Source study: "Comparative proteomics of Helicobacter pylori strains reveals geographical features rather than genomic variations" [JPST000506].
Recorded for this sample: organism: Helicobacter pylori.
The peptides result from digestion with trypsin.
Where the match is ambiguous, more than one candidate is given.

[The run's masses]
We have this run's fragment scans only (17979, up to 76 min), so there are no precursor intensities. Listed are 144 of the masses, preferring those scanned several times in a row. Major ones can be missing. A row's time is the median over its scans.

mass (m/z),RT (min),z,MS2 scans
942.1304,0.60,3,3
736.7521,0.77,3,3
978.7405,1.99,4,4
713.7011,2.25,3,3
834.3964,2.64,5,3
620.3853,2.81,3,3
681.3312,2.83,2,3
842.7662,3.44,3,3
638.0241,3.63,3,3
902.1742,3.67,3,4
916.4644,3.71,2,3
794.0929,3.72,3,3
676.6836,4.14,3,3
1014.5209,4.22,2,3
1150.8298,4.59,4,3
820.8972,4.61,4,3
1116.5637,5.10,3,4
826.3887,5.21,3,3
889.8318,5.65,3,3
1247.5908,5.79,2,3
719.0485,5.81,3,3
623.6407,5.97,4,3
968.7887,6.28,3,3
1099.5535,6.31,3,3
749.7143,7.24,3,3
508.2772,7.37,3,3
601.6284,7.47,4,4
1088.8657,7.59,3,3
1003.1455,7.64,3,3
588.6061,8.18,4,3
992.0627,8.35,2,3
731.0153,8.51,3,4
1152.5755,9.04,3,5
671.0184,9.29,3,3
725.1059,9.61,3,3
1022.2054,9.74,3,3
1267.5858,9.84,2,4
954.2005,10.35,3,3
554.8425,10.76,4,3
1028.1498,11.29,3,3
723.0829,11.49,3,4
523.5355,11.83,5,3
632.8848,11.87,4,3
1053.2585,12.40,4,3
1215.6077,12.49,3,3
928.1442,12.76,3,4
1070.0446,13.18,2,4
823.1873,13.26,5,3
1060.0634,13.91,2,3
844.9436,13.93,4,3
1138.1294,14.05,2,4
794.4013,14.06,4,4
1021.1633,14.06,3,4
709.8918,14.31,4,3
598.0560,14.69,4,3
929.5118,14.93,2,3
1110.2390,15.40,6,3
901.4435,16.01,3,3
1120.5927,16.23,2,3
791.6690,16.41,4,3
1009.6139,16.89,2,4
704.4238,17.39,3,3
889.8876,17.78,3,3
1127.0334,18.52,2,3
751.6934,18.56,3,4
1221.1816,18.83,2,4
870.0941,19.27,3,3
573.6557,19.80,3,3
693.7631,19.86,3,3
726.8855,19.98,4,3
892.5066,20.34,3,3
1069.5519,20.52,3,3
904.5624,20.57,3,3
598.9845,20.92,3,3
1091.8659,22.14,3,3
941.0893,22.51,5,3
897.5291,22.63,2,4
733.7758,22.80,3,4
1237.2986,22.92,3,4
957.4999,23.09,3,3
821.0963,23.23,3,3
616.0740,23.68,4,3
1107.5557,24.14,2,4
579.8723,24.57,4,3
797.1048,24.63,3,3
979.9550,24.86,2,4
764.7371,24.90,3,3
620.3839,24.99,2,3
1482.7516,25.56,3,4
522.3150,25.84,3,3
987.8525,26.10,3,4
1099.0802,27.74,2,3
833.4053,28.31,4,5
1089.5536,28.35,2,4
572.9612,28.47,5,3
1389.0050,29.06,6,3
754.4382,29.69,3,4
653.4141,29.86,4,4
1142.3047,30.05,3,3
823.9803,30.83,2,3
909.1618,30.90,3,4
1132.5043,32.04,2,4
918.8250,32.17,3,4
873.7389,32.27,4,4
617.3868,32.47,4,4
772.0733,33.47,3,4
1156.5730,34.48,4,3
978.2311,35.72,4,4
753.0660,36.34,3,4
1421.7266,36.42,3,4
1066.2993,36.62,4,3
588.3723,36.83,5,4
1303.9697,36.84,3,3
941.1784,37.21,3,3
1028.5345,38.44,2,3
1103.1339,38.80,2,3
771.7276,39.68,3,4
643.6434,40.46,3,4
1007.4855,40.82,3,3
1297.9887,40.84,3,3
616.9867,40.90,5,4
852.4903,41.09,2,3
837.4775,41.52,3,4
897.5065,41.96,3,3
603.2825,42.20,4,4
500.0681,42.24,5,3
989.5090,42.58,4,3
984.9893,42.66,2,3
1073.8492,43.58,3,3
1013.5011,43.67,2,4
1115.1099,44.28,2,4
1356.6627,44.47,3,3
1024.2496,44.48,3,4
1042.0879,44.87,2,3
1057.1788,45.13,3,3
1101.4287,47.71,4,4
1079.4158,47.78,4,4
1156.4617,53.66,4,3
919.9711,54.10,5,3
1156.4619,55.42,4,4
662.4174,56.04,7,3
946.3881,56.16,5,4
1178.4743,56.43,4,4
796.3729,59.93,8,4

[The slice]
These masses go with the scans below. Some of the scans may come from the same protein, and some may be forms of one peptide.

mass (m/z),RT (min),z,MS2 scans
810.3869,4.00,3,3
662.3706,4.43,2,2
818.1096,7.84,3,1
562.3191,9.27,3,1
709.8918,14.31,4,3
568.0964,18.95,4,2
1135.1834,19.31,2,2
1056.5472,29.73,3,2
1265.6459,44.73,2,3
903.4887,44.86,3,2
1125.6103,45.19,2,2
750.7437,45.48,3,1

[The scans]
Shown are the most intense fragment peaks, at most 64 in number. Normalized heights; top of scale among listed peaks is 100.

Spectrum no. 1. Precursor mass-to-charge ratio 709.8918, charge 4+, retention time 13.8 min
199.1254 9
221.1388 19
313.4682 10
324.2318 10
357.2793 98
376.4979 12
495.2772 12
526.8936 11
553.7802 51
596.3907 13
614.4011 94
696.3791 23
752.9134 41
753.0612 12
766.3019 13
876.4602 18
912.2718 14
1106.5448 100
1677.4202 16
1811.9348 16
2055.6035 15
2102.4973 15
Top hit: KHSANIPAGIFSAPILLPALC(+57.02)ELFEK (prob. 60%)
Protein: Dihydroorotase (pyrC, A0AAE7PEG2), if the peptide is right
Matched peaks: y9 = 1106.54, y9 2+ = 553.78, b15 2+ = 752.91, b14 2+ = 696.38, b9 = 876.46, b10 2+ = 495.28

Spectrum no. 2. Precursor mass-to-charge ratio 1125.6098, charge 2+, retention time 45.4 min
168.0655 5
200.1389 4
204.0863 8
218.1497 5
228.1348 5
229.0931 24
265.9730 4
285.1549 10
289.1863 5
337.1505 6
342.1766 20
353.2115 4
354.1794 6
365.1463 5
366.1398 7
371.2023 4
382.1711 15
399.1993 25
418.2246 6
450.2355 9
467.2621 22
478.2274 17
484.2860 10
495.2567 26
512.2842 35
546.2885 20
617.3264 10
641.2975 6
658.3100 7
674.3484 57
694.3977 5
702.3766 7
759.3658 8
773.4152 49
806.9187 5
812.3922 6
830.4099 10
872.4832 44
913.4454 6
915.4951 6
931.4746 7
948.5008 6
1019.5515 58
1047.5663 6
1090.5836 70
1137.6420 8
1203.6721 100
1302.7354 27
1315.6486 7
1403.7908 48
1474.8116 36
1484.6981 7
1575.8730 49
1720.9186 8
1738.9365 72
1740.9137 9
Top hit: GLNNIYTATVLAFVVGAQEAAK (prob. 99%)
Protein: 7-alpha-hydroxysteroid dehydrogenase (fabL, A0A0B2E5V3)
Matched peaks: y12 = 1203.67, y17 = 1738.94, y11 = 1090.58, y10 = 1019.55, y7 = 674.35, y8 = 773.42, y16 = 1575.87, y14 = 1403.79, y9 = 872.48, y15 = 1474.81, b5 = 512.28, y13 = 1302.74, b5-NH3 = 495.26, b4 = 399.20, internal NN = 229.09, y5 = 546.29, internal LNN = 342.18, b4-NH3 = 382.17, b3 = 285.15, y6 = 617.33, a5 = 484.29, b8-NH3 = 830.41, y17-H2O = 1720.92, b7-NH3 = 759.37, b6-NH3 = 658.31, y4 = 418.22, y2 = 218.15, internal LN = 228.13, y3 = 289.19, a4 = 371.20, y2-H2O = 200.14

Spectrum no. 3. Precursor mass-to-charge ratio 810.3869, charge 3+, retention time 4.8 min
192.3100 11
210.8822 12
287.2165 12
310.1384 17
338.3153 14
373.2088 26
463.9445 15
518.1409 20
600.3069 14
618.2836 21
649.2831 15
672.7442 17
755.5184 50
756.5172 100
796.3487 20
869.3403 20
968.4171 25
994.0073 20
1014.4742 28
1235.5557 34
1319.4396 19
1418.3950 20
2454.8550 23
Top hit: VLC(+57.02)DFDAFLLPETLM(+15.99)SGMPEK (prob. 45%) / VLC(+57.02)DFDAFLLPETLMSGM(+15.99)PEK (prob. 15%)
Protein: Uncharacterized protein (F7218_05970, A0A7K1P129), if the peptide is right
Matched peaks, taking the likeliest candidate: y11 = 1235.56, y3 = 373.21, b8 = 968.42, y11 2+ = 618.28

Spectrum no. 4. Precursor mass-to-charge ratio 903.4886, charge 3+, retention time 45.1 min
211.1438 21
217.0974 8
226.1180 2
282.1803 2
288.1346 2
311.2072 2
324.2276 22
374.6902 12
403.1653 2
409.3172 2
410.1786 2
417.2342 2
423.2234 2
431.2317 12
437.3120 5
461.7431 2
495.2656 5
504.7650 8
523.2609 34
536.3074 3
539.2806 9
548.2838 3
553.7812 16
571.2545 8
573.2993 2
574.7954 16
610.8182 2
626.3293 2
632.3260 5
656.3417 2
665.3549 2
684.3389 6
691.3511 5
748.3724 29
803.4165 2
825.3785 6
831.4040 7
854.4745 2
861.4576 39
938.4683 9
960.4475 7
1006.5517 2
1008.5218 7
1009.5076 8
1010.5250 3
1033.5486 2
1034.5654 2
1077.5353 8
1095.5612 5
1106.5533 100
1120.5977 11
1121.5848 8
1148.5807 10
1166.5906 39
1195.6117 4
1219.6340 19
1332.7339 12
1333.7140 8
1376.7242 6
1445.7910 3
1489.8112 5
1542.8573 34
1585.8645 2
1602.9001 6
Top hit: HSANIPAGIFSAPILLPALC(+57.02)ELFEK (prob. 99%)
Protein: Dihydroorotase (pyrC, A0AAE7PEG2)
Matched peaks: y9 = 1106.55, b12 = 1166.59, b9 = 861.46, b5 = 523.26, y13 = 1542.86, b8 = 748.37, internal PIL = 324.23, internal IP = 211.14, y10 = 1219.63, y9 2+ = 553.78, b12-H2O 2+ = 574.80, y11 = 1332.73, b8 2+ = 374.69, b9 2+ = 431.23, b12-H2O = 1148.58, b11-H2O 2+ = 539.28, y7 = 938.47, y8 = 1009.51, b11-H2O = 1077.54, b10 2+ = 504.77, internal PALC(+57.02)E = 571.25, b10 = 1008.52, b14 = 1376.72, internal PALC(+57.02)EL = 684.34, b16 = 1602.90, y6 = 825.38, b7 = 691.35, internal PILL = 437.31, b13 2+ = 632.33, b15 = 1489.81, b11 = 1095.56, a5 = 495.27, b11 2+ = 548.28, y12 = 1445.79, y4 = 536.31, internal IPA = 282.18, b4 = 410.18, internal LC(+57.02)E = 403.17, y3 = 423.22, internal PAG = 226.12, y5 = 665.35, b16-NH3 = 1585.86, internal PAGIFS = 573.30

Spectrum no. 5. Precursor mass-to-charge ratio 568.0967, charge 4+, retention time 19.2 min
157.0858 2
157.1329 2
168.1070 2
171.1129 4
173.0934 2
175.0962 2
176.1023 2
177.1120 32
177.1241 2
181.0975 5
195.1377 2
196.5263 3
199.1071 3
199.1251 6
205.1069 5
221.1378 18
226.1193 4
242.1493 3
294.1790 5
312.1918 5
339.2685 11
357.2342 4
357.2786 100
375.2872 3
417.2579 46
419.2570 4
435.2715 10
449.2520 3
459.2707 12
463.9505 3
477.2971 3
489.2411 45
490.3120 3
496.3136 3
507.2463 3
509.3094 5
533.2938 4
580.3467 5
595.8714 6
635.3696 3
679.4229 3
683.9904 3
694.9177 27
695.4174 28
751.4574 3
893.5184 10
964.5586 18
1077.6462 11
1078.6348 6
Top hit: ATALGLAVAIPTLIAYNSLLRK (prob. 90%)
Protein: Biopolymer transport protein ExbB (exbB, O25897)
Matched peaks: y12 2+ M+1 = 695.42, y12 2+ = 694.92, y8 = 964.56, y9 = 1077.65, y7 = 893.52, y10 2+ = 595.87, b6-H2O = 509.31, b7-H2O = 580.35, b3-H2O = 226.12, b8-H2O = 679.42, y13 2+ = 751.46, b2 = 173.09

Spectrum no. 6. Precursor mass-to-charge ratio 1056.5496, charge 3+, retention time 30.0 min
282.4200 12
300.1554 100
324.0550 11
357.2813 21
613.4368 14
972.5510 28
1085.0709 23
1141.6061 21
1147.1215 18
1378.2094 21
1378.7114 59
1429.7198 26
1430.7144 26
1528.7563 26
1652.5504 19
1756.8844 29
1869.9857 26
Top hit: ADILSQEEIDALLEVVDENVDIQNVQKK (prob. 90%)
Protein: Flagellar motor switch protein FliM (AA973_02020, A0A1A9HC06)
Matched peaks: b3 = 300.16, y24 2+ M+1 = 1378.71, y15 = 1756.88, y8 = 972.55, y12 M+1 = 1430.71, y12 = 1429.72, y16 = 1869.99, y19 2+ = 1085.07, y20 2+ = 1141.61, y24 2+ = 1378.21

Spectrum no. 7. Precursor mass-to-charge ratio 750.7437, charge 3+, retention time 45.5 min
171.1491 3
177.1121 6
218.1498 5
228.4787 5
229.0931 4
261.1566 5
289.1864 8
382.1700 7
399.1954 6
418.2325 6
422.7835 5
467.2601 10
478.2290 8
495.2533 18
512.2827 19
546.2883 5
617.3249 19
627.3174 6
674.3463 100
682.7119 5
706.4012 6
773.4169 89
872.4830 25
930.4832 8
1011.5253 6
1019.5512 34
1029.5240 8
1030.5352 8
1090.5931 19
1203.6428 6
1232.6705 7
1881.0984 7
Same neutral mass as scan 2, at another charge and at about the same time. Shared peaks include that scan's y4, y5, y6, y7, y8, y9, y10 and y11.
Top hit: GLNNIYTATVLAFVVGAQEAAK (prob. 99%)
Protein: 7-alpha-hydroxysteroid dehydrogenase (fabL, A0A0B2E5V3)
Matched peaks: y7 = 674.35, y8 = 773.42, y10 = 1019.55, y9 = 872.48, y11 = 1090.59, y6 = 617.32, b5 = 512.28, b5-NH3 = 495.25, y3 = 289.19, b4-NH3 = 382.17, b4 = 399.20, y4 = 418.23, y2 = 218.15, y5 = 546.29, internal NN = 229.09

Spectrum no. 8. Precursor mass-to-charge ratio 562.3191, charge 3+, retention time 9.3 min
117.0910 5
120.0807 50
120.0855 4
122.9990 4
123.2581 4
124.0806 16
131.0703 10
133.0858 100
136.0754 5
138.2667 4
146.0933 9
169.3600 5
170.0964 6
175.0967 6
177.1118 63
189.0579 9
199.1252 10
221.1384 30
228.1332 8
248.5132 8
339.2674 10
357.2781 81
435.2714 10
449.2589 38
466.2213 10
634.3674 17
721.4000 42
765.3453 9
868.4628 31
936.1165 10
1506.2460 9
Top hit: INLVYTLFSAQFLR (prob. 90%)
Protein: Cytochrome c biogenesis protein CcsA (ccsA, A0ABD7CCV1)
Matched peaks: immonium F = 120.08, y6 = 721.40, y7 = 868.46, y5 = 634.37, y3 = 435.27, b2 = 228.13, immonium Y = 136.08

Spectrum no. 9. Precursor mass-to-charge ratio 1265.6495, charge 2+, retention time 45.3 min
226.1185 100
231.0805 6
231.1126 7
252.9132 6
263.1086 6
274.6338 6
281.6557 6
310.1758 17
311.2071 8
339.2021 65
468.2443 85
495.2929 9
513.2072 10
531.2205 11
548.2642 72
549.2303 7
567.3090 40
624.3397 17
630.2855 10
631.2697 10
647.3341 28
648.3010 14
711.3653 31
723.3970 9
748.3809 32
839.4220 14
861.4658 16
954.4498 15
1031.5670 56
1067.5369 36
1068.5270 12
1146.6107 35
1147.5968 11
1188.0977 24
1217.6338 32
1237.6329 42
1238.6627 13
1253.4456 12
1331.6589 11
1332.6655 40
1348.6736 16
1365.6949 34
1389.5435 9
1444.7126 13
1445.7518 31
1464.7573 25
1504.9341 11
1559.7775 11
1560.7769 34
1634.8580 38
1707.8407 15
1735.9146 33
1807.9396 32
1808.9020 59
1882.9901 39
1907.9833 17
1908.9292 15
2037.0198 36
Top hit: EFNSAVFTGLVQGIIDQSQSVYK (prob. 99%)
Protein: a variant or close relative of Adhesin (alpA, A0PAR6)
Matched peaks: y11 = 1237.63, b13-H2O = 1332.67, y17 = 1882.99, y15 = 1634.86, y9 = 1067.54, y12 = 1365.69, y16 = 1735.91, b14-H2O = 1445.75, y6 = 711.37, y13 = 1464.76, y5 = 624.34, y2 = 310.18, y12-NH3 = 1348.67, y8 = 954.45, y7 = 839.42, b6 = 648.30, b5-H2O = 531.22, b6-H2O = 630.29, b6-NH3 = 631.27, b5 = 549.23

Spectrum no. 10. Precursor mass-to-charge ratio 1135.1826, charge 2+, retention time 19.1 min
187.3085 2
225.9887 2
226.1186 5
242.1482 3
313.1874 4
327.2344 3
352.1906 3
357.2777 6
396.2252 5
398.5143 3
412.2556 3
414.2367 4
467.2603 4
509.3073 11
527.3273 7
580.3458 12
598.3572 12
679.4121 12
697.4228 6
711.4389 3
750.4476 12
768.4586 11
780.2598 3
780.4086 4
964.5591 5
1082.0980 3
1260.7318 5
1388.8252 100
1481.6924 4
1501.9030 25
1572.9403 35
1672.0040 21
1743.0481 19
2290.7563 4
Top hit: ATALGLAVAIPTLIAYNSLLRK (prob. 90%)
Protein: Biopolymer transport protein ExbB (exbB, O25897)
Matched peaks: y12 = 1388.83, y14 = 1572.94, y13 = 1501.90, y15 = 1672.00, y16 = 1743.05, b8-H2O = 679.41, b7 = 598.36, b9-H2O = 750.45, b7-H2O = 580.35, b6-H2O = 509.31, b9 = 768.46, b8 = 697.42, y8 = 964.56, b3-H2O = 226.12, b5-H2O = 396.23, b5 = 414.24, internal ALG = 242.15

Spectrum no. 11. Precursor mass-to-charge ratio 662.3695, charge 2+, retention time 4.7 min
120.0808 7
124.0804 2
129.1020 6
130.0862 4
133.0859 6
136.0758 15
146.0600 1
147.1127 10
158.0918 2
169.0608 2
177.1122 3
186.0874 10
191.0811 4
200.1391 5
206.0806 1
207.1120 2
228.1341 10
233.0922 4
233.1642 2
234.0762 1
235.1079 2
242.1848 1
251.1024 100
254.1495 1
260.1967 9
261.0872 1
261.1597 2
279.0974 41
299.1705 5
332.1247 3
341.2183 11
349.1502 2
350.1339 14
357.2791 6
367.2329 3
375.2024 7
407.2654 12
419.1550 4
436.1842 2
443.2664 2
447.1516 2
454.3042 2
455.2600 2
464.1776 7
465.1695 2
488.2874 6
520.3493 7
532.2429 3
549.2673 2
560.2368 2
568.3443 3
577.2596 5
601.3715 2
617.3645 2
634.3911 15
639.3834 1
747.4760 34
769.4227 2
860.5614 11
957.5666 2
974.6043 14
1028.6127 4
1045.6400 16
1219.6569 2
Top hit: DYANIINLFLK (prob. 99%)
Protein: Alpha/beta hydrolase (EGV97_01250, A0A4Y4XC89)
Matched peaks: a2 = 251.10, b2 = 279.10, y6 = 747.48, y9 = 1045.64, immonium Y = 136.08, y5 = 634.39, y8 = 974.60, b3 = 350.13, y3 = 407.27, internal NII = 341.22, y7 = 860.56, internal NI = 228.13, internal AN = 186.09, y1 = 147.11, y2 = 260.20, y4 = 520.35, immonium F = 120.08, b4 = 464.18, internal NLF = 375.20, y1-H2O = 129.10, internal INLF = 488.29, internal NI-CO = 200.14, b5 = 577.26, internal ANI = 299.17, y9-NH3 = 1028.61, y1-NH3 = 130.09, b3-H2O = 332.12, internal IINL = 454.30, internal LF = 261.16, y5-NH3 = 617.36, internal YAN = 349.15, internal NIIN = 455.26, a4 = 436.18, b4-NH3 = 447.15, internal YA = 235.11, internal YA-CO = 207.11, internal LF-CO = 233.16, a5 = 549.27, internal AN-CO = 158.09, b5-NH3 = 560.24, b2-H2O = 261.09, y2-H2O = 242.18

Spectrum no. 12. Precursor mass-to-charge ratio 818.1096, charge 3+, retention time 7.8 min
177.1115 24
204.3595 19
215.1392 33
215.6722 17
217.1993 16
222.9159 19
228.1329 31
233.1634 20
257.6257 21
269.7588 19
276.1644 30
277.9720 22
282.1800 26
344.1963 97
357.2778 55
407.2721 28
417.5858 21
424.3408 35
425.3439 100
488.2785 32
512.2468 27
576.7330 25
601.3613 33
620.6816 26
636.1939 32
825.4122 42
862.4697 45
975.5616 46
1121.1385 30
Top hit: LTFITLTPM(+15.99)LDSQLNFLNNLK (prob. 45%) / ITFITLTPM(+15.99)LDSQLNFLNNLK (prob. 45%)
Protein: Uracil-DNA glycosylase (HGK51_03190, A0ABD7CF24)
Matched peaks, taking the likeliest candidate: b3-H2O = 344.20, y8 = 975.56, y7 = 862.47, b2 = 215.14, y5 = 601.36, y4 = 488.28

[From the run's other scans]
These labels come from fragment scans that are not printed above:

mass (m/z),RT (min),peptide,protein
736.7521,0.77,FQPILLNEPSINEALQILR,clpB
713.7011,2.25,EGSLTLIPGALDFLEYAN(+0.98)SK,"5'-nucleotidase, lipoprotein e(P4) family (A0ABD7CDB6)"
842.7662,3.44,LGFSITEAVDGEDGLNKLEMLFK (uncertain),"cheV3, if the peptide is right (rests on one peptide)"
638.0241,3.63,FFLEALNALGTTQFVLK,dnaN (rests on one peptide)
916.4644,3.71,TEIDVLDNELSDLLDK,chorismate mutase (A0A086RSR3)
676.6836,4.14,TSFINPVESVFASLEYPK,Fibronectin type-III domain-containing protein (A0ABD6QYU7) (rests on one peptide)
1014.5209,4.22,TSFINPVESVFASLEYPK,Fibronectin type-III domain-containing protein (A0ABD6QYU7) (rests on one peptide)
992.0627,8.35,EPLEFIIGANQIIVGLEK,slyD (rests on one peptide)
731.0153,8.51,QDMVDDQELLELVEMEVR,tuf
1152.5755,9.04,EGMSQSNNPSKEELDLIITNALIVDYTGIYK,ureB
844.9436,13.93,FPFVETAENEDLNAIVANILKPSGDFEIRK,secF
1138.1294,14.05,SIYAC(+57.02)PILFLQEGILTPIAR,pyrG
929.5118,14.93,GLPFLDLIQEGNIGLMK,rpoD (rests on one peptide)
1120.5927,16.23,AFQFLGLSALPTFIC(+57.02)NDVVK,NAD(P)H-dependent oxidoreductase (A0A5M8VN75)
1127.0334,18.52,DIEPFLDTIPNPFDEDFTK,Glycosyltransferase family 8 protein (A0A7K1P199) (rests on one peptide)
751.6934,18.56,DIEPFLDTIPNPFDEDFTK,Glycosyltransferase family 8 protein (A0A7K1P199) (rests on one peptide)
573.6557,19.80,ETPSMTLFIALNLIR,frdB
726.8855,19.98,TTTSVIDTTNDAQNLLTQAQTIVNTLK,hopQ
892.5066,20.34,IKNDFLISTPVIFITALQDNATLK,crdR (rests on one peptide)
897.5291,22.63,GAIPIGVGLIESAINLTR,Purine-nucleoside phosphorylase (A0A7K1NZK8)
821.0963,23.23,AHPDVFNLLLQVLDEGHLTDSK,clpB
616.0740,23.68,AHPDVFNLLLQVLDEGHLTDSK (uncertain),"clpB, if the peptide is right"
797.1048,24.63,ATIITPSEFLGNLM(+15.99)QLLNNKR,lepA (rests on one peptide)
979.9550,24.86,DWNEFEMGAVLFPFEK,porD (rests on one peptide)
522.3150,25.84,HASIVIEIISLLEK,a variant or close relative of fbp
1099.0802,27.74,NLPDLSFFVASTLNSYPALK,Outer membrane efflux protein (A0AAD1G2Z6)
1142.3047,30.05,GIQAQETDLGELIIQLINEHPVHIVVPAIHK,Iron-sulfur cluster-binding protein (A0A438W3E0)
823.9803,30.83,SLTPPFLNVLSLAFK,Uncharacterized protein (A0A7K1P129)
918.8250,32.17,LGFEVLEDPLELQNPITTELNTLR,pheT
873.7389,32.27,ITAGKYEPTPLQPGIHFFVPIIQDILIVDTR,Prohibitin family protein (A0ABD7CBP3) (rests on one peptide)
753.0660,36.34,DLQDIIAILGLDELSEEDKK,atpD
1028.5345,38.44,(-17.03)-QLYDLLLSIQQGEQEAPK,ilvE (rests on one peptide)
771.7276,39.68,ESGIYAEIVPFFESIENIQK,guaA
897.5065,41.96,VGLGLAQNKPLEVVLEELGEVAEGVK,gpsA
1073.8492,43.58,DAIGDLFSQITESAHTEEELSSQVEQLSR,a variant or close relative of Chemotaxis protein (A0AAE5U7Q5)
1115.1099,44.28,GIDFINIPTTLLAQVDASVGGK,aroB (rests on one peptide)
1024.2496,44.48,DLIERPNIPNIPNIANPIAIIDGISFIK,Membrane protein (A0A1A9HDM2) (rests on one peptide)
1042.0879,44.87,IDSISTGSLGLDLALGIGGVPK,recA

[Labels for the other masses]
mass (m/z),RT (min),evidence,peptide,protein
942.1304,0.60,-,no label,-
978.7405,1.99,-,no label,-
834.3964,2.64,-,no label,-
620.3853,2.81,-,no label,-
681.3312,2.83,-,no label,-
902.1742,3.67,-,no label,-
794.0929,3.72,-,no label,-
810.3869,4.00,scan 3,VLC(+57.02)DFDAFLLPETLM(+15.99)SGMPEK (only a guess),"Uncharacterized protein (A0A7K1P129), if the peptide is right"
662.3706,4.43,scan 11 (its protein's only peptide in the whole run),DYANIINLFLK,Alpha/beta hydrolase (A0A4Y4XC89) (rests on one peptide)
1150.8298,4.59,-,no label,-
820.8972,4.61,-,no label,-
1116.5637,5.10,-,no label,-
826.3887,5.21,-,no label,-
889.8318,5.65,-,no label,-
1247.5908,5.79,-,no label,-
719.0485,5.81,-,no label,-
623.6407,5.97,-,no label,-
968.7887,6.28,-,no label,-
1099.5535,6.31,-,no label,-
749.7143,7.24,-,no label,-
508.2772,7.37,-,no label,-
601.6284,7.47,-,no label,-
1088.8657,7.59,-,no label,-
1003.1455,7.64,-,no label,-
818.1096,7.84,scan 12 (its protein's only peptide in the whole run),LTFITLTPM(+15.99)LDSQLNFLNNLK (I or L uncertain),Uracil-DNA glycosylase (A0ABD7CF24) (rests on one peptide)
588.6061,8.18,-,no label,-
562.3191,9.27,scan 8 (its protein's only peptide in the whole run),INLVYTLFSAQFLR,ccsA (rests on one peptide)
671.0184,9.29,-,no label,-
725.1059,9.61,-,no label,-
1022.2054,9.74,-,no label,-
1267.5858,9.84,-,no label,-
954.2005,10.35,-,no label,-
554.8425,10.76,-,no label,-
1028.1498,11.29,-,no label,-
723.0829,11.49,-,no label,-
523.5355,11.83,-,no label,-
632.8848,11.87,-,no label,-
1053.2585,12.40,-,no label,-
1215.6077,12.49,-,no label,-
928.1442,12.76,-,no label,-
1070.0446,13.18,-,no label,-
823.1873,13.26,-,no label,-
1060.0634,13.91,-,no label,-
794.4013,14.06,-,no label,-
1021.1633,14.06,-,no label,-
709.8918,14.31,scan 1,KHSANIPAGIFSAPILLPALC(+57.02)ELFEK (uncertain),"pyrC, if the peptide is right"
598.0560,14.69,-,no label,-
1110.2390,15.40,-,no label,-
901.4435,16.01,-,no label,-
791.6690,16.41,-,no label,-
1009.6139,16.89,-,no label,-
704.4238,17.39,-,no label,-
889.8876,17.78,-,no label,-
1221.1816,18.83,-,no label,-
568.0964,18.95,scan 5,ATALGLAVAIPTLIAYNSLLRK,exbB
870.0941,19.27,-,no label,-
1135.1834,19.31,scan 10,ATALGLAVAIPTLIAYNSLLRK,exbB
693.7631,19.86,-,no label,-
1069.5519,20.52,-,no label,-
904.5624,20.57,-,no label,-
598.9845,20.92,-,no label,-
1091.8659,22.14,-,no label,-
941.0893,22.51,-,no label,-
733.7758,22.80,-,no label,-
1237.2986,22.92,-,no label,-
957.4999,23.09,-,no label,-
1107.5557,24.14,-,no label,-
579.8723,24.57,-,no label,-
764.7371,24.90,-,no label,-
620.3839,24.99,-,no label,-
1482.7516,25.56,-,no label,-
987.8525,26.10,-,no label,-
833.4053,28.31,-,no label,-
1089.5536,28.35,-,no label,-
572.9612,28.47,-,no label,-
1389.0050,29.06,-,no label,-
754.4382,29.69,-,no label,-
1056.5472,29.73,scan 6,ADILSQEEIDALLEVVDENVDIQNVQKK,Flagellar motor switch protein FliM (A0A1A9HC06)
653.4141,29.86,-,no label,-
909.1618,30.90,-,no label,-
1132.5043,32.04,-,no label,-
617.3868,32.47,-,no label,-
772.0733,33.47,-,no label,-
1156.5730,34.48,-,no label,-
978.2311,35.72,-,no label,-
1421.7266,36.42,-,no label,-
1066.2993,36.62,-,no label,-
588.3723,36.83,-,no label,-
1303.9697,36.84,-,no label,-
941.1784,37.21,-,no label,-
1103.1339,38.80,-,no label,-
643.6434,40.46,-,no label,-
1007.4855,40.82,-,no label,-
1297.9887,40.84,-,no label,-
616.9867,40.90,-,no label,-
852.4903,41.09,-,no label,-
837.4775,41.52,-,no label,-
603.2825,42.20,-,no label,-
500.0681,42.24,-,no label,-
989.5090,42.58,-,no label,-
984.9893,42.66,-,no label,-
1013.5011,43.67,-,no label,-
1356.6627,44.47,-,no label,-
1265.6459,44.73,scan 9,EFNSAVFTGLVQGIIDQSQSVYK,a variant or close relative of alpA
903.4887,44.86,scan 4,HSANIPAGIFSAPILLPALC(+57.02)ELFEK,pyrC
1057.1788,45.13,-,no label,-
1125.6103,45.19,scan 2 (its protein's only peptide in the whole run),GLNNIYTATVLAFVVGAQEAAK,fabL (rests on one peptide)
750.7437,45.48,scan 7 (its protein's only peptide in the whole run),GLNNIYTATVLAFVVGAQEAAK,fabL (rests on one peptide)
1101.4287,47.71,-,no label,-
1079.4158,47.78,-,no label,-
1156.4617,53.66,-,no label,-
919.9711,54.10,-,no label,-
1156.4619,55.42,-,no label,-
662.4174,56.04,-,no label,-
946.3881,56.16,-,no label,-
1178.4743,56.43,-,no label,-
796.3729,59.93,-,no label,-